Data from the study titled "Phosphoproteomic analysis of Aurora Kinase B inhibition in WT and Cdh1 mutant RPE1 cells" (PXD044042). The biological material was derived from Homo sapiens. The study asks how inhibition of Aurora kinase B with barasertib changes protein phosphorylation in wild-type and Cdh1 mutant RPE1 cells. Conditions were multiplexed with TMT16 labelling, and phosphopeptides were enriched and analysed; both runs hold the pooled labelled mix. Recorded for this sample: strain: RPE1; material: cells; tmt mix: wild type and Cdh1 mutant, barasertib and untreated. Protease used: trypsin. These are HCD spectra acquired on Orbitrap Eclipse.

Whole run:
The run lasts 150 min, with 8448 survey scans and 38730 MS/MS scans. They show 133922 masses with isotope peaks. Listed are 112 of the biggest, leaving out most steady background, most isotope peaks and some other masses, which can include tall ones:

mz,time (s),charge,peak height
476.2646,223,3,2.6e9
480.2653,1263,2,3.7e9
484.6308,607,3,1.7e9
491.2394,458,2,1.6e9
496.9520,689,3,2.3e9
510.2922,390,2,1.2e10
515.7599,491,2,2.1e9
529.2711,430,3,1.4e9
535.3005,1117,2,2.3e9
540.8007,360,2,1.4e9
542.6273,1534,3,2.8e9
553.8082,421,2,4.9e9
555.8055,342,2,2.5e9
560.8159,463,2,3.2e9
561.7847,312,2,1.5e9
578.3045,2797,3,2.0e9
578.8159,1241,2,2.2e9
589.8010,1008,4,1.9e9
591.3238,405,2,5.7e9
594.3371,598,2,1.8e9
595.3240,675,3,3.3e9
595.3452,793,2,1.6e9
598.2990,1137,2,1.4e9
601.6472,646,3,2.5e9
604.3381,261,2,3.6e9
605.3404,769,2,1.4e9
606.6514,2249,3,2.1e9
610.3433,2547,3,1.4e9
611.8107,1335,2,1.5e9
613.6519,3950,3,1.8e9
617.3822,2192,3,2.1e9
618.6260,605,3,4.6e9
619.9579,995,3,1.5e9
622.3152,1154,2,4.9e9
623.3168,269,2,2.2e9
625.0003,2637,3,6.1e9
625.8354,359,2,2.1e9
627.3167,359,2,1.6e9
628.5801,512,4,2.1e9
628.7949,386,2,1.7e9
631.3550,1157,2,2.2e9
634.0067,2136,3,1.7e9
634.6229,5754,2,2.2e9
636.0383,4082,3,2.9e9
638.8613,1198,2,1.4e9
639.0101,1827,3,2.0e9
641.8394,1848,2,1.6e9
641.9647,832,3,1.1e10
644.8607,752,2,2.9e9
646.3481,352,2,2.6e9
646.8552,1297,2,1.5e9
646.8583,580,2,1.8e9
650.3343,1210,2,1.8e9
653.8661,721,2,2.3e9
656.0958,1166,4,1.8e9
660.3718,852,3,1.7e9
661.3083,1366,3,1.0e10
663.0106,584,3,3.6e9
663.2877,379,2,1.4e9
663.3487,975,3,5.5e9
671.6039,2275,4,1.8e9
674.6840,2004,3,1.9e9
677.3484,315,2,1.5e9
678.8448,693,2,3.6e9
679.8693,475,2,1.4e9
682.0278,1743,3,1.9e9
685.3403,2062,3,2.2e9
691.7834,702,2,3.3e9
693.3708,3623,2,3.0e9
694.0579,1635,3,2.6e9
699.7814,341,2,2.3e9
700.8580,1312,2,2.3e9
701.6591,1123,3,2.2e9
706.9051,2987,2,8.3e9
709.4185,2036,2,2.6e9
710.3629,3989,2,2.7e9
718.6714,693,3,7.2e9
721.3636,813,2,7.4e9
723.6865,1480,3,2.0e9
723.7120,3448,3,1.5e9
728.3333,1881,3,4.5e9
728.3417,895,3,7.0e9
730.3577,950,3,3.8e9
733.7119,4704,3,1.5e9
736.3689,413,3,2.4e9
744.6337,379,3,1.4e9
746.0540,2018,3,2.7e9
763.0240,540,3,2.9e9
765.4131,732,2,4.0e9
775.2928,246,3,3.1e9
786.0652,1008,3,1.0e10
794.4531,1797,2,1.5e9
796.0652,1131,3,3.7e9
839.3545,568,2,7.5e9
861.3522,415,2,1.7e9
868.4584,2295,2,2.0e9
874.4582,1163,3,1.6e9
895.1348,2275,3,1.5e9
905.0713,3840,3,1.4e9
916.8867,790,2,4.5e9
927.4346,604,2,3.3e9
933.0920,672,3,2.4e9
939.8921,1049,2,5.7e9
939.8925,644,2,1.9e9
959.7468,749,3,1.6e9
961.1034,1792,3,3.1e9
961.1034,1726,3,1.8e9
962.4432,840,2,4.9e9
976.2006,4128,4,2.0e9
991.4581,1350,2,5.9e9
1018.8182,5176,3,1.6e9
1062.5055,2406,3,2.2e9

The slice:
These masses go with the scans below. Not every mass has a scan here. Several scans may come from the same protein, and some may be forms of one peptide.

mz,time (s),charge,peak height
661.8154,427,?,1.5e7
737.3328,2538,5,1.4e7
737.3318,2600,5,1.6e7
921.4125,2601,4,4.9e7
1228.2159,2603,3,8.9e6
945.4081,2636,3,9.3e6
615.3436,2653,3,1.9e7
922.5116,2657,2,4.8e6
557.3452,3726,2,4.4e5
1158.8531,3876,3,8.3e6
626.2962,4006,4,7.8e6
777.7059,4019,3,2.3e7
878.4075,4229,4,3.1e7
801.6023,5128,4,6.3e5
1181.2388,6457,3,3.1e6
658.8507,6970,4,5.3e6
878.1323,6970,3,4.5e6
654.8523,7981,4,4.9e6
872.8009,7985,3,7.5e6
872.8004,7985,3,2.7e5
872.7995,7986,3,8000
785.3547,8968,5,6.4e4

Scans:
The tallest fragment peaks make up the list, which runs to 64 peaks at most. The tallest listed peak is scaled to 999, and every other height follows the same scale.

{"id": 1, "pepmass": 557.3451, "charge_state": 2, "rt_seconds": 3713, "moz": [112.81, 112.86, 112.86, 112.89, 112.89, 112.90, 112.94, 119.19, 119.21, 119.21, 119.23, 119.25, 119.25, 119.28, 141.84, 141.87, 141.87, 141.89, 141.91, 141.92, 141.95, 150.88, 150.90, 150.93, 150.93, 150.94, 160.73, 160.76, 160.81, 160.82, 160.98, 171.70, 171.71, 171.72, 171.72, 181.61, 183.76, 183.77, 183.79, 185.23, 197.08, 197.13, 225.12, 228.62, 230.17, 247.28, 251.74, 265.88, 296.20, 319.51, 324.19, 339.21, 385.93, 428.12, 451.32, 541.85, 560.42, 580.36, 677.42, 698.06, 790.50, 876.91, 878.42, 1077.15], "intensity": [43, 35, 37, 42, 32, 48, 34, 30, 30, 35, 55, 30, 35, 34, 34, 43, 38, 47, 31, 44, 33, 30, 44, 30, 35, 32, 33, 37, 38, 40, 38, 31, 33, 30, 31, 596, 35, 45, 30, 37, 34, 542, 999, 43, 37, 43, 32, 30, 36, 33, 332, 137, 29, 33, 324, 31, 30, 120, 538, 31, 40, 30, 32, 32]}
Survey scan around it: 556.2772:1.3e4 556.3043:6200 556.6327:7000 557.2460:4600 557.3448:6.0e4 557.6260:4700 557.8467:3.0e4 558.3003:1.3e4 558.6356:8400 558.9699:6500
Proposed sequence: no confident match

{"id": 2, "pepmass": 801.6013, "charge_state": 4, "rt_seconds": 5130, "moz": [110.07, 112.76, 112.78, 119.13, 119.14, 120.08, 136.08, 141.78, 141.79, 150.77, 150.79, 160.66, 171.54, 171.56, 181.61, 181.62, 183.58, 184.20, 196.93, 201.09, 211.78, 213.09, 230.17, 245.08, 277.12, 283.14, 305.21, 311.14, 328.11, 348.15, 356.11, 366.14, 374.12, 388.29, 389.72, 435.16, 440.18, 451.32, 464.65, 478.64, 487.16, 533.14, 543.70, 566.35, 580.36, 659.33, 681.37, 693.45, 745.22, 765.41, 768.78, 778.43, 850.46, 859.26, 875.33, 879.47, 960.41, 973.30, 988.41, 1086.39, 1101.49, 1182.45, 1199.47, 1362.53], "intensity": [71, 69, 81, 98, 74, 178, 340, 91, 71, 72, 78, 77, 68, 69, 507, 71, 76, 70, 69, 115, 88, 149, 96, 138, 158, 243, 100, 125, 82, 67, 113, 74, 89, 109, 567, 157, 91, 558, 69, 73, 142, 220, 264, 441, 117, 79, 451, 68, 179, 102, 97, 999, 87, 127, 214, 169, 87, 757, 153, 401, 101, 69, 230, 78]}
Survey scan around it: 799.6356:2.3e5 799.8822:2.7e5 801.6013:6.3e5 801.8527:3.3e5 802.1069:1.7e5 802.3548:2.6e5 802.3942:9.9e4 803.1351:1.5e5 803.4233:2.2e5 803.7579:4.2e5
Proposed sequence: (+42.01)-GEHS(+79.97)PDNNIIYFEAEEDELTPDDK(+304.21)
Confidence: 0.99
Source protein: Metal regulatory transcription factor 1 (MTF1, Q14872)
Fragment matches: imm H 110.07, imm F 120.08, imm Y 136.08, a2 201.09, int. PD 213.09, int. ED 245.08, int. FE 277.12, int. YF-28 283.14, tag ion 305.21, int. YF 311.14, int. PDD 328.11, int. FEA 348.15, int. EED-18 356.11, b3 366.14, int. EED 374.12, y4^2 389.72, b4-98 435.16, int. YFE 440.18, y1 451.32, b8-17^2 478.64, b8^2 487.16, b4 533.14, b9^2 543.70, y2 566.35, y3 681.37, b6 745.22, y4 778.43, b7 859.26, b8-98 875.33, y5 879.47, b8 973.30, b9-98 988.41, b9 1086.39, b10-98 1101.49, b10-17 1182.45, b10 1199.47, b11 1362.53

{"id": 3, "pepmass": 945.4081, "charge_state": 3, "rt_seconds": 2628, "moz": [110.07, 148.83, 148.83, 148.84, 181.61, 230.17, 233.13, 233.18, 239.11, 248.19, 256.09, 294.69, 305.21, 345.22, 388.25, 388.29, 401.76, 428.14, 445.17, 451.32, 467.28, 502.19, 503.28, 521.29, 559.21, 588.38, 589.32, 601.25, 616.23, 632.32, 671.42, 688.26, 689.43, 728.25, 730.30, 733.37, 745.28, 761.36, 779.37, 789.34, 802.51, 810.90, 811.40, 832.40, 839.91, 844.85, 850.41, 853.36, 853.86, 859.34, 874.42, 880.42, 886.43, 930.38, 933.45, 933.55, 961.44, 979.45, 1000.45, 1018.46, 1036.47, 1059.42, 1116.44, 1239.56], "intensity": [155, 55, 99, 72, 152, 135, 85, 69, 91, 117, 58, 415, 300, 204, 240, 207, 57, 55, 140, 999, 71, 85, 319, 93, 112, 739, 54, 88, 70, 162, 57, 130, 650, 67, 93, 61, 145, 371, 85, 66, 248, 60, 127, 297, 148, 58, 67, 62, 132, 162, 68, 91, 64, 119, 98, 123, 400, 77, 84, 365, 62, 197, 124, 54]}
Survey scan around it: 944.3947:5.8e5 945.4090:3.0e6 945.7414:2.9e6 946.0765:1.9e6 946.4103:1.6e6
Proposed sequence: (+304.21)-T(+79.97)DEEAEGPYS(+79.97)DNEMLTHK(+304.21)
Confidence: 0.95
Alternative assignments: (+304.21)-T(+79.97)DEEAEGPY(+79.97)SDNEMLTHK(+304.21), probability 0.05
Positional isomers that this scan does not fully resolve.
Source protein: Receptor expression-enhancing protein 3 (REEP3, Q6NUK4)
Fragment matches (first sequence): imm H 110.07, int. TH 239.11, y2^2 294.69, tag ion 305.21, y3^2 345.22, y4^2 401.76, y1 451.32, y5^2 467.28, b2-98 503.28, y2 588.38, b2 601.25, b3-98 632.32, y3-18 671.42, y3 689.43, b3 730.30, b4-98 761.36, y4 802.51, y11-98^2 810.90, b5-98 832.40, b4 859.34, b5 930.38, y5 933.55, b6-98 961.44, b7-98 1018.46, b6 1059.42, b7 1116.44

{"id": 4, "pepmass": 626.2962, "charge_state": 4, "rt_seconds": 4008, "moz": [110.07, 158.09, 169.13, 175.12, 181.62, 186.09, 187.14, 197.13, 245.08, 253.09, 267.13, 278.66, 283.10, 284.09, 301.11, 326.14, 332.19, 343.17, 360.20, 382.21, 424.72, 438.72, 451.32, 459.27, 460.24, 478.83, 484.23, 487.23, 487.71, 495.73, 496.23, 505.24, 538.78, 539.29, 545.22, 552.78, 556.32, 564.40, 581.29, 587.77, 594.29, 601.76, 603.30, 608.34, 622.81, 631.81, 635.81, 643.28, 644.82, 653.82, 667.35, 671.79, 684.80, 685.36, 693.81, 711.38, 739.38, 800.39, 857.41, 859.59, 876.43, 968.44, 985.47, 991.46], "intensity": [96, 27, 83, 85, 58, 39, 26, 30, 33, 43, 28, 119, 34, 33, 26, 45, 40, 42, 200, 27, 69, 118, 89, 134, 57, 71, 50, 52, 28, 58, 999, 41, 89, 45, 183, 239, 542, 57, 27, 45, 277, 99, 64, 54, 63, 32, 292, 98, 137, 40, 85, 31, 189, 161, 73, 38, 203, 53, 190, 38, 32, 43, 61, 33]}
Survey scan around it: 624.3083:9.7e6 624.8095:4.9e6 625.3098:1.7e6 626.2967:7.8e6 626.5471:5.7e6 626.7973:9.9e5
Proposed sequence: (+304.21)-S(+79.97)FSMHDLTTIQGDEPVGQR
Confidence: 0.60
Alternative assignments: (+304.21)-SFS(+79.97)MHDLTTIQGDEPVGQR, probability 0.35
Positional isomers that this scan does not fully resolve.
Source protein: Receptor expression-enhancing protein 3 (REEP3, Q6NUK4)
Fragment matches (first sequence): imm H 110.07, y1-17 158.09, int. PV-28 169.13, y1 175.12, int. QG 186.09, int. PV 197.13, int. DE 245.08, int. HD 253.09, y5^2 278.66, int. QGD 301.11, y3-17 343.17, y3 360.20, int. PVGQ 382.21, b5-98^2 438.72, y4 459.27, y9-18^2 484.23, b5^2 487.71, b6-98^2 496.23, y5-17 539.29, b6^2 545.22, b7-98^2 552.78, y5 556.32, b7^2 601.76, b8-98^2 603.30, b3-98 608.34, b8-18^2 643.28, b9-98^2 653.82, y6-18 667.35, y6 685.36, b9-18^2 693.81, b4-98 739.38, y7 800.39, y8 857.41, b5-98 876.43, y9-17 968.44, y9 985.47, b6-98 991.46

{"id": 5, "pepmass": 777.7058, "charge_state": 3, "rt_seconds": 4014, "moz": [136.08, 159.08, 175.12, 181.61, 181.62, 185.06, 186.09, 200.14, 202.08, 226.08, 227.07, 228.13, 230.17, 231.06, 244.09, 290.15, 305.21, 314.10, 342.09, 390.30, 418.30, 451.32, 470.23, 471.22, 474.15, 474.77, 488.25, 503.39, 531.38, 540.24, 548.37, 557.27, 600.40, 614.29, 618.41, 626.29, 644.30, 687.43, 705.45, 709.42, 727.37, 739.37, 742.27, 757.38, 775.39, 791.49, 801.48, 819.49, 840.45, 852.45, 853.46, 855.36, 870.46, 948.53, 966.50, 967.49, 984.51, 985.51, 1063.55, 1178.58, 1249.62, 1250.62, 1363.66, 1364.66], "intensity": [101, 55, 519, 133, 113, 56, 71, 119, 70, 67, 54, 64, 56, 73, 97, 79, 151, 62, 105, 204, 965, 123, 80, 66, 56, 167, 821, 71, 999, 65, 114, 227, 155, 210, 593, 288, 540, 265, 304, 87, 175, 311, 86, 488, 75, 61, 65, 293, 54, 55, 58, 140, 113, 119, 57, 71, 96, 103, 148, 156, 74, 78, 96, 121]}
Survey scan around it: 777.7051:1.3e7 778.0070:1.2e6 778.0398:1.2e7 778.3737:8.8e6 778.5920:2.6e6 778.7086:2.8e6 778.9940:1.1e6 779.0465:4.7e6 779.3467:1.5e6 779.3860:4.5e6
Proposed sequence: (+304.21)-LLSSNEDDANILSS(+79.97)PTDR
Confidence: 0.98
Source protein: Mediator of RNA polymerase II transcription subunit 24 (MED24, O75448)
Fragment matches: y1 175.12, int. AN 186.09, int. NI-28 200.14, int. SN 202.08, int. NE-18 226.08, int. NI 228.13, int. DD 231.06, int. NE 244.09, y2 290.15, tag ion 305.21, a1 390.30, b1 418.30, y4-18 470.23, y4-17 471.22, int. NEDD 474.15, y4 488.25, a2 503.39, b2 531.38, y5-98 557.27, b3-18 600.40, b3 618.41, y6-98 644.30, b4-18 687.43, b4 705.45, y6 742.27, y7-98 757.38, a5 791.49, b5-18 801.48, b5 819.49, y7 855.36, y8-98 870.46, b6 948.53, y9-98 984.51, y9-98 M+1 985.51, b7 1063.55, b8 1178.58, b9 1249.62, b9 M+1 1250.62, b10 1363.66, b10 M+1 1364.66

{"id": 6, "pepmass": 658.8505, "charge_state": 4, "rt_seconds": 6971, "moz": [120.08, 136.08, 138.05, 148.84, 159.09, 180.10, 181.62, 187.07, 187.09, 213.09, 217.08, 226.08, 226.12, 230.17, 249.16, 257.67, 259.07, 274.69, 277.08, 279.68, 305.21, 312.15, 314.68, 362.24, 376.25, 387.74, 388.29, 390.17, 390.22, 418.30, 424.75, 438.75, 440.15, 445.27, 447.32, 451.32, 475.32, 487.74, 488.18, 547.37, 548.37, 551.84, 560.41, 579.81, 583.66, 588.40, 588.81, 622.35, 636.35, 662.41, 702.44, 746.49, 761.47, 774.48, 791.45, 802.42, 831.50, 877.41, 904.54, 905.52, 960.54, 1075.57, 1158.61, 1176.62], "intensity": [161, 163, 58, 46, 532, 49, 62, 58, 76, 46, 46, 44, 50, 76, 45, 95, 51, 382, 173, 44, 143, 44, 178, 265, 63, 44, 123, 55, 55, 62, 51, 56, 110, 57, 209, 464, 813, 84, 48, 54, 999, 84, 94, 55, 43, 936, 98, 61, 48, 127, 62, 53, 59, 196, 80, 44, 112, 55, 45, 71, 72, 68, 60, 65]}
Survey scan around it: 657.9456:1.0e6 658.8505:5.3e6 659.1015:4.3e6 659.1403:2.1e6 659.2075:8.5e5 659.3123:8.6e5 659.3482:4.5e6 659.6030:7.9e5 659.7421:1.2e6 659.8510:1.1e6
Proposed sequence: (+304.21)-GIIWGEDTLM(+15.99)EYLENPK(+304.21)
Confidence: 0.99
Source protein: Cytochrome c (CYCS, P99999)
Fragment matches: imm Y 136.08, imm W 159.09, int. GE 187.07, int. DT 217.08, int. M(+15.99)E-18 259.07, y2^2 274.69, int. M(+15.99)E 277.08, tag ion 305.21, b1 362.24, int. LM(+15.99)E 390.17, int. M(+15.99)EY 440.15, a2 447.32, y1 451.32, b2 475.32, int. WGED 488.18, y2 548.37, a3 560.41, b3 588.40, y3 662.41, a4 746.49, b4 774.48, y4 791.45, b5 831.50, y5 904.54, b6 960.54, b7 1075.57, b8-18 1158.61, b8 1176.62

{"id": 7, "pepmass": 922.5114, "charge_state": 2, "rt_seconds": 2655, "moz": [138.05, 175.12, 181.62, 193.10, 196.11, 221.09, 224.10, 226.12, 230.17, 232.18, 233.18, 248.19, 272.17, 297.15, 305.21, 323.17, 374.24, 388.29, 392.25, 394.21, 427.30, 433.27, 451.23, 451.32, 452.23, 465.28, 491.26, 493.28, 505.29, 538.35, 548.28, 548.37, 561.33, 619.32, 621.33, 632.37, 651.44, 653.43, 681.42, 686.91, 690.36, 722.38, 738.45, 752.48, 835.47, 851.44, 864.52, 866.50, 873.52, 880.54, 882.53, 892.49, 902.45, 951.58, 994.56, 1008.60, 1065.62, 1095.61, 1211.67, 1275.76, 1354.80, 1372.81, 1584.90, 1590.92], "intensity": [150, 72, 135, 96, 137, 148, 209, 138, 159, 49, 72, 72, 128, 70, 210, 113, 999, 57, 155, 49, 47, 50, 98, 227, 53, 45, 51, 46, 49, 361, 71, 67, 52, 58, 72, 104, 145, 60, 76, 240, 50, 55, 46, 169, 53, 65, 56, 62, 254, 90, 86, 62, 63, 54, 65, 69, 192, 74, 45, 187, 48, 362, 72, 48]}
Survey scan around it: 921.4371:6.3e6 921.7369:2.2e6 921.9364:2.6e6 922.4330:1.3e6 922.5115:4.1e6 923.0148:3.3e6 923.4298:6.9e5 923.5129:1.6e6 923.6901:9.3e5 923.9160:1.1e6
Proposed sequence: (+304.21)-S(+79.97)PPLGGAQTISK(+304.21)
Confidence: 0.99
Source protein: Friend leukemia integration 1 transcription factor (FLI1, Q01543)
Fragment matches: tag ion 305.21, y1 451.32, int. PPLGGA 493.28, y2 538.35, y3 651.44, b4-98 681.42, y11^2 686.91, b5-98 738.45, y4 752.48, b7-98 866.50, precursor-98^2 873.52, y5 880.54, y6 951.58, b8-98 994.56, y7 1008.60, y8 1065.62, b9-98 1095.61, y10 1275.76, y11-18 1354.80, y11 1372.81

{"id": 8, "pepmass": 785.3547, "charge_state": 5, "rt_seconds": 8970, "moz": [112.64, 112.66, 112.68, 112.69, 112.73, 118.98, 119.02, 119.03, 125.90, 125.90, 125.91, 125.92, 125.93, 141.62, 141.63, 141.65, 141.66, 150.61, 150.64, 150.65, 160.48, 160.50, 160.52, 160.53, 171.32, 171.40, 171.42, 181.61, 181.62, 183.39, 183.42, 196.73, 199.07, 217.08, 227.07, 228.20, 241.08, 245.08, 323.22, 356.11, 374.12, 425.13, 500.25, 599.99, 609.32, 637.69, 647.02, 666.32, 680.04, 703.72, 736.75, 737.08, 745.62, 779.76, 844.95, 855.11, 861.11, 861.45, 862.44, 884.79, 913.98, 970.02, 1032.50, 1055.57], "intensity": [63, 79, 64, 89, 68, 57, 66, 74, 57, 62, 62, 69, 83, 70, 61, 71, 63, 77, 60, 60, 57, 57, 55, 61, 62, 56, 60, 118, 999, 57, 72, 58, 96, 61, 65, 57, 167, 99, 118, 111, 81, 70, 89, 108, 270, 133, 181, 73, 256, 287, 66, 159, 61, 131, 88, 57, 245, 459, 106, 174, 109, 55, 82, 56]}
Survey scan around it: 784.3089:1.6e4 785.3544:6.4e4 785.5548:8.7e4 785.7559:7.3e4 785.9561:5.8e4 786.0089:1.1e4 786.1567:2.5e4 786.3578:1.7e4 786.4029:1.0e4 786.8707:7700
Proposed sequence: no confident match

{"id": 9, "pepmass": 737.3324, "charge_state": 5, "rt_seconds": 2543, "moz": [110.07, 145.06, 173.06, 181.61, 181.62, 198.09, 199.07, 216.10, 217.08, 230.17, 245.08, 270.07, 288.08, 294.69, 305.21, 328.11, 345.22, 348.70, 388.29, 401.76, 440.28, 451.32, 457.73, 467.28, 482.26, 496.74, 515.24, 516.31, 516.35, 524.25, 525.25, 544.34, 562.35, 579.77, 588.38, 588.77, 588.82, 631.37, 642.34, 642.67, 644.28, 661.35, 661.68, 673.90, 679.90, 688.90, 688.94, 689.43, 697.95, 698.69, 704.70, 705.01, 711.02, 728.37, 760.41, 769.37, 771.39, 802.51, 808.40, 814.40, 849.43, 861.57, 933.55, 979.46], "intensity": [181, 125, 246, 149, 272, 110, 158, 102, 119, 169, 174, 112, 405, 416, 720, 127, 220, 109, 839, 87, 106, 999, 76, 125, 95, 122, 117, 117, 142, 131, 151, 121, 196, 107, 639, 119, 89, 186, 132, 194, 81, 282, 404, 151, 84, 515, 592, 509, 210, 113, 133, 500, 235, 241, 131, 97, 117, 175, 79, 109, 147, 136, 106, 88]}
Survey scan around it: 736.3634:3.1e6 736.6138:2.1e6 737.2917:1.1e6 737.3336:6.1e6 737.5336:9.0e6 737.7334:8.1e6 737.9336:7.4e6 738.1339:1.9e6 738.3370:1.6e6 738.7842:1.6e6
Against scan 3, the neutral mass is about 848.42 Da heavier. The peaks in common include that scan's y2, y2^2, y3, y3^2, y4, y4^2, y5 and y5^2.
Proposed sequence: (+304.21)-DGDEK(+304.21)TDEEAEGPY(+79.97)S(+79.97)DNEMLTHK(+304.21)
Confidence: 0.60
Alternative assignments: (+304.21)-DGDEK(+304.21)T(+79.97)DEEAEGPYS(+79.97)DNEMLTHK(+304.21), probability 0.20; (+304.21)-DGDEK(+304.21)T(+79.97)DEEAEGPY(+79.97)SDNEMLTHK(+304.21), probability 0.10
Positional isomers that this scan does not fully resolve.
Source protein: Receptor expression-enhancing protein 3 (REEP3, Q6NUK4)
Fragment matches (first sequence): imm H 110.07, y2^2 294.69, tag ion 305.21, y3^2 345.22, y4^2 401.76, y1 451.32, y5^2 467.28, y2 588.38, y7^2 588.82, y3 689.43, y4 802.51, b9^2 814.40, y5 933.55

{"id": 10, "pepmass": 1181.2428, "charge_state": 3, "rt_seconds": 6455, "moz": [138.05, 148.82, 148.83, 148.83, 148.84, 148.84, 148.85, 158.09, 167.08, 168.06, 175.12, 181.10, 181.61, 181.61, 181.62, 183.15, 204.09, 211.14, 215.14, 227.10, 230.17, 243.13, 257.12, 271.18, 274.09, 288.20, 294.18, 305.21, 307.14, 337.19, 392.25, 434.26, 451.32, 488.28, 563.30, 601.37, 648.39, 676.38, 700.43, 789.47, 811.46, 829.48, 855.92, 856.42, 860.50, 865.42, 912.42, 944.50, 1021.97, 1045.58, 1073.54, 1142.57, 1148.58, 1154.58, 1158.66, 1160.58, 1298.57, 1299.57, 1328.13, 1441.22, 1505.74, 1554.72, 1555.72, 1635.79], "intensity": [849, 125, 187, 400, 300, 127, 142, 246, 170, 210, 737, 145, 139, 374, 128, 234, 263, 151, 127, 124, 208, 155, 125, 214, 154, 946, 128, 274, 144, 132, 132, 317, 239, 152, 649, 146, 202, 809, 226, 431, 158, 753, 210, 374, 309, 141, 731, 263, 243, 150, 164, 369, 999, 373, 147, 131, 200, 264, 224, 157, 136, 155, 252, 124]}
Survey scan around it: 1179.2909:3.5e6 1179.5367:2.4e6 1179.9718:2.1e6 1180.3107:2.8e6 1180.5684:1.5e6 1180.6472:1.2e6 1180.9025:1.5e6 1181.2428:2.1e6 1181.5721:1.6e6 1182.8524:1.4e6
Proposed sequence: (+304.21)-EELIAQGLLESEDRPAEDS(+79.97)EDEVLAELR with an M+2 precursor
Confidence: 0.99
Source protein: Transcriptional adapter 3 (TADA3, O75528)
Fragment matches: y1-17 158.09, y1 175.12, int. EL-28 215.14, int. EL 243.13, int. AQG 257.12, y2-17 271.18, y2 288.20, tag ion 305.21, b1 434.26, y4 488.28, b2 563.30, y5 601.37, a3 648.39, b3 676.38, y6 700.43, b4 789.47, y7-18 811.46, y7 829.48, y15-98^2 855.92, y15-98^2 M+1 856.42, b5 860.50, y8 944.50, b7 1045.58, y9 1073.54, y10-98 1142.57, b8 1158.66, y14-98 1554.72, y14-98 M+1 1555.72

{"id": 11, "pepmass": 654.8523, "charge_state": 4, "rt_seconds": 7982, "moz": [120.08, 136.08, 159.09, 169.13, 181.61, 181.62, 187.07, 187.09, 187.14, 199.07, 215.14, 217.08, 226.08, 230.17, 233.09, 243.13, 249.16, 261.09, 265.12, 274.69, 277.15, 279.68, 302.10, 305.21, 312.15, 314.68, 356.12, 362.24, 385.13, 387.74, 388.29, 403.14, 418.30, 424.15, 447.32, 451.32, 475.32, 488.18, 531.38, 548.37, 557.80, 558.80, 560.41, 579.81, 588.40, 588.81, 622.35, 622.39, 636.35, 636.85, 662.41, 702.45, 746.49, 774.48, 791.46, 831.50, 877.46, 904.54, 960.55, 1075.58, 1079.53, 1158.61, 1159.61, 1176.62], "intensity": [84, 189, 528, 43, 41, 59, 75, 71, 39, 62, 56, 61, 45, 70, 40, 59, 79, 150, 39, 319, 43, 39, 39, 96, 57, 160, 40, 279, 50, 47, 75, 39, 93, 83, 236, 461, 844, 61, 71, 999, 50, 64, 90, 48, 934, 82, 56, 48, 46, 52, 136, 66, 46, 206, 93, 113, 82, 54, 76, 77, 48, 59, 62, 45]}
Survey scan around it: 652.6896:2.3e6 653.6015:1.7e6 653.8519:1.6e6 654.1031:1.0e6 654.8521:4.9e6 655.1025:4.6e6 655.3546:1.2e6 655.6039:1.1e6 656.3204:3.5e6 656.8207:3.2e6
Relative to scan 6, this peptide measures about 15.99 Da lighter. The peaks in common include scan 6's b7, b8, y1, y2, y2^2, y3, y4 and y5.
Proposed sequence: (+304.21)-GIIWGEDTLMEYLENPK(+304.21)
Confidence: 0.99
Source protein: Cytochrome c (CYCS, P99999)
Fragment matches: imm Y 136.08, imm W 159.09, int. GE 187.07, int. TL-28 187.14, int. DT-18 199.07, int. TL 215.14, int. DT 217.08, int. ME-28 233.09, int. LE 243.13, int. YL-28 249.16, int. ME 261.09, y2^2 274.69, int. YL 277.15, int. GED 302.10, tag ion 305.21, b1 362.24, int. GEDT 403.14, int. MEY 424.15, a2 447.32, y1 451.32, b2 475.32, int. WGED 488.18, y2 548.37, a3 560.41, b3 588.40, y3 662.41, a4 746.49, b4 774.48, y4 791.46, b5 831.50, y5 904.54, b6 960.55, b7 1075.58, b8-18 1158.61, b8-18 M+1 1159.61, b8 1176.62

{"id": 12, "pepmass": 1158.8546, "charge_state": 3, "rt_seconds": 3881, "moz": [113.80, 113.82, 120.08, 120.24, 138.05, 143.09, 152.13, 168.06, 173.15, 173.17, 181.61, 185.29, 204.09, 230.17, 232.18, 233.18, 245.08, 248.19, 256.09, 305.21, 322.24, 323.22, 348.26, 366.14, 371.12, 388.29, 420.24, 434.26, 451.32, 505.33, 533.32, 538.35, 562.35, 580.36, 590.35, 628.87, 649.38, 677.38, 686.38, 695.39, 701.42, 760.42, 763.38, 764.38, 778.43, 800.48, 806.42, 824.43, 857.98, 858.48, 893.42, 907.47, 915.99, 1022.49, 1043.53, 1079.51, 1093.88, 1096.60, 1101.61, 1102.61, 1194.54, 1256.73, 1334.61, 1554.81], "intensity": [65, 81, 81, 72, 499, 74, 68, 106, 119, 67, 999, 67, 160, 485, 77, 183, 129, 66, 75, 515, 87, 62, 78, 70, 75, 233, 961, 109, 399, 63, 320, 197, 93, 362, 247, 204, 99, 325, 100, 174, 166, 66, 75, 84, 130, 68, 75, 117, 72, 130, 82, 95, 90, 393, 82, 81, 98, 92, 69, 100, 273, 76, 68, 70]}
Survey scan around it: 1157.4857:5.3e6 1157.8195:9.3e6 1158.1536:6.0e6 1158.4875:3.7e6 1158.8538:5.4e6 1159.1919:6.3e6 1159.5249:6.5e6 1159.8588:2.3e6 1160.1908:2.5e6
Proposed sequence: (+304.21)-DLGSTEDGDGT(+79.97)DDFLT(+79.97)DK(+304.21)EDEK(+304.21)
Confidence: 0.99
Source protein: Surfeit locus protein 2 (SURF2, Q15527)
Fragment matches: imm F 120.08, int. ED 245.08, tag ion 305.21, b1 420.24, y1 451.32, a2 505.33, b2 533.32, a3 562.35, y2 580.36, b3 590.35, y5^2 628.87, a4 649.38, b4 677.38, y6^2 686.38, y3 695.39, b5-18 760.42, b5 778.43, y4-18 806.42, y4 824.43, y9-98^2 857.98, y9-98^2 M+1 858.48, b6 907.47, b7 1022.49, b8 1079.51, b9 1194.54, y5 1256.73, b11-98 1334.61

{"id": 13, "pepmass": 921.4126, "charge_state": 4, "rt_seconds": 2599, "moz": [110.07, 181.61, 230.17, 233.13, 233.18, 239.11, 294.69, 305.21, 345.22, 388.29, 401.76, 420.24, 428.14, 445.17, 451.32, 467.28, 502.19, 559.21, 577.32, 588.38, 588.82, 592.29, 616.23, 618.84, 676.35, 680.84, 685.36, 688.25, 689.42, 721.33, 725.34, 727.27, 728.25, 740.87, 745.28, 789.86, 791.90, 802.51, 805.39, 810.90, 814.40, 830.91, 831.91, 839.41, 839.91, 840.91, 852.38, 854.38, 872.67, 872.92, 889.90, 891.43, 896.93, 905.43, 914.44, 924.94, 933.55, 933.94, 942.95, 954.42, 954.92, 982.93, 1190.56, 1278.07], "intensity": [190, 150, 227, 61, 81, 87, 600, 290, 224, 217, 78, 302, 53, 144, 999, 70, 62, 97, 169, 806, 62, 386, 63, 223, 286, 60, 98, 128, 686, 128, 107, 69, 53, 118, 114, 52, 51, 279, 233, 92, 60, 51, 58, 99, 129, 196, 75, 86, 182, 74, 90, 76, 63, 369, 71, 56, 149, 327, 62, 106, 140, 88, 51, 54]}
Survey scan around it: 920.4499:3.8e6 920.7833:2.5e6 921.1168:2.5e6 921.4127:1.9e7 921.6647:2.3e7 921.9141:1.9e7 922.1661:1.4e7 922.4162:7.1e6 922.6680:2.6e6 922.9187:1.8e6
Against scan 3, the neutral mass is about 848.42 Da heavier. Shared peaks include scan 3's y2, y2^2, y3, y3^2, y4, y4^2, y5 and y5^2.
Proposed sequence: (+304.21)-DGDEK(+304.21)T(+79.97)DEEAEGPYS(+79.97)DNEMLTHK(+304.21)
Confidence: 0.99
Source protein: Receptor expression-enhancing protein 3 (REEP3, Q6NUK4)
Fragment matches: imm H 110.07, int. TH 239.11, y2^2 294.69, tag ion 305.21, y3^2 345.22, y4^2 401.76, b1 420.24, y1 451.32, y5^2 467.28, b5^2 577.32, y2 588.38, y7^2 588.82, b3 592.29, b6-98^2 618.84, b7-98^2 676.35, y9-98^2 680.84, y3 689.42, b4 721.33, b7^2 725.34, b8-98^2 740.87, b8^2 789.86, y4 802.51, b9-98^2 805.39, y11-98^2 810.90, y12-98^2 839.41, y12-98^2 M+1 839.91, b10-98^2 840.91, b9^2 854.38, b10^2 889.90, b11-98^2 905.43, y5 933.55, b12-98^2 933.94, b11^2 954.42, b11^2 M+1 954.92, b12^2 982.93

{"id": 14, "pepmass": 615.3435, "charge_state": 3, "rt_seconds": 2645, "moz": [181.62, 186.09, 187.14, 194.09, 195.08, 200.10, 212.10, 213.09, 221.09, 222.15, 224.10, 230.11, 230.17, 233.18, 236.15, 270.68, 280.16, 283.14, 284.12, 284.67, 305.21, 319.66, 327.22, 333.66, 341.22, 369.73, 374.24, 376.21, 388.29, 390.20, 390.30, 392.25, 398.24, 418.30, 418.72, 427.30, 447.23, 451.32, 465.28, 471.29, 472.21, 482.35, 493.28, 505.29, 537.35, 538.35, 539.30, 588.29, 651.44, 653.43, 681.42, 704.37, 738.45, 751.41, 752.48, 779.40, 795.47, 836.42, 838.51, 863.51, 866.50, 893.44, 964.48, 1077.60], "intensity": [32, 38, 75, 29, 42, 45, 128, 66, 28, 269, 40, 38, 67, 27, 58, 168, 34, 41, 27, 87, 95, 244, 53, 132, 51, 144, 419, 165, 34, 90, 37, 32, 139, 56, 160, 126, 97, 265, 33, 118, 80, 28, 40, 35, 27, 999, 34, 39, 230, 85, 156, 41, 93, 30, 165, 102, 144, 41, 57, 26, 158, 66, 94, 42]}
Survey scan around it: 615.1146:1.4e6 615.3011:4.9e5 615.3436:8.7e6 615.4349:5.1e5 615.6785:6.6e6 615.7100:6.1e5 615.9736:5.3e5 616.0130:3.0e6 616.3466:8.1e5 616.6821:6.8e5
The same neutral mass as scan 7, at another charge and at about the same time. Recurring here: that scan's y1, y2, y3 and y4.
Proposed sequence: (+304.21)-S(+79.97)PPLGGAQTISK(+304.21)
Confidence: 0.99
Source protein: Friend leukemia integration 1 transcription factor (FLI1, Q01543)
Fragment matches: int. GGA 186.09, int. AQ 200.10, int. QT-18 212.10, int. QT 230.11, tag ion 305.21, y1 451.32, b2-98 471.29, b1 472.21, int. PPLGGA 493.28, y2 538.35, y3 651.44, b4-98 681.42, b5-98 738.45, a4 751.41, y4 752.48, b4 779.40, b6-98 795.47, b5 836.42, y5-17 863.51, b7-98 866.50, b6 893.44, b7 964.48

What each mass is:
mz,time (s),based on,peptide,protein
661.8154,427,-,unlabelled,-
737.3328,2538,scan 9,(+304.21)-DGDEK(+304.21)TDEEAEGPY(+79.97)S(+79.97)DNEMLTHK(+304.21) (site uncertain),REEP3
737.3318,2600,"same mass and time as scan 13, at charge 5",(+304.21)-DGDEK(+304.21)T(+79.97)DEEAEGPYS(+79.97)DNEMLTHK(+304.21),REEP3
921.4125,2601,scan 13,(+304.21)-DGDEK(+304.21)T(+79.97)DEEAEGPYS(+79.97)DNEMLTHK(+304.21),REEP3
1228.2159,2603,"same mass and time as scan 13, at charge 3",(+304.21)-DGDEK(+304.21)T(+79.97)DEEAEGPYS(+79.97)DNEMLTHK(+304.21),REEP3
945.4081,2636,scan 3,(+304.21)-T(+79.97)DEEAEGPYS(+79.97)DNEMLTHK(+304.21) (site uncertain),REEP3
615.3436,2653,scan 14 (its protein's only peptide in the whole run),(+304.21)-S(+79.97)PPLGGAQTISK(+304.21),FLI1 (rests on one peptide)
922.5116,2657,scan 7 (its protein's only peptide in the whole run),(+304.21)-S(+79.97)PPLGGAQTISK(+304.21),FLI1 (rests on one peptide)
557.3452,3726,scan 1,unlabelled,-
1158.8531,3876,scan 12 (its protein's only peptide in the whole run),(+304.21)-DLGSTEDGDGT(+79.97)DDFLT(+79.97)DK(+304.21)EDEK(+304.21),SURF2 (rests on one peptide)
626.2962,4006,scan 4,(+304.21)-S(+79.97)FSMHDLTTIQGDEPVGQR (site uncertain),REEP3
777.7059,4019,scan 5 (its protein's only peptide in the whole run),(+304.21)-LLSSNEDDANILSS(+79.97)PTDR,MED24 (rests on one peptide)
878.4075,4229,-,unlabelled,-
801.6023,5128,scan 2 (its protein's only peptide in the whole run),(+42.01)-GEHS(+79.97)PDNNIIYFEAEEDELTPDDK(+304.21),MTF1 (rests on one peptide)
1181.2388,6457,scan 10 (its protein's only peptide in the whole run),(+304.21)-EELIAQGLLESEDRPAEDS(+79.97)EDEVLAELR with an M+2 precursor,TADA3 (rests on one peptide)
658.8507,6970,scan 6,(+304.21)-GIIWGEDTLM(+15.99)EYLENPK(+304.21),CYCS
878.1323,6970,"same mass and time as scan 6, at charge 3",(+304.21)-GIIWGEDTLM(+15.99)EYLENPK(+304.21),CYCS
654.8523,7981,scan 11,(+304.21)-GIIWGEDTLMEYLENPK(+304.21),CYCS
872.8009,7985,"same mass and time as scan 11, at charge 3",(+304.21)-GIIWGEDTLMEYLENPK(+304.21),CYCS
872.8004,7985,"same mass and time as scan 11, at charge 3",(+304.21)-GIIWGEDTLMEYLENPK(+304.21),CYCS
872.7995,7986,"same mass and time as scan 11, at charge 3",(+304.21)-GIIWGEDTLMEYLENPK(+304.21),CYCS
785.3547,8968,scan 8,unlabelled,-

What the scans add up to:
- Scans 3, 4, 9 and 13: 3 peptides of Receptor expression-enhancing protein 3 (REEP3, Q6NUK4). These scans cover residues 150-168 and 196-218 of its 255 residues.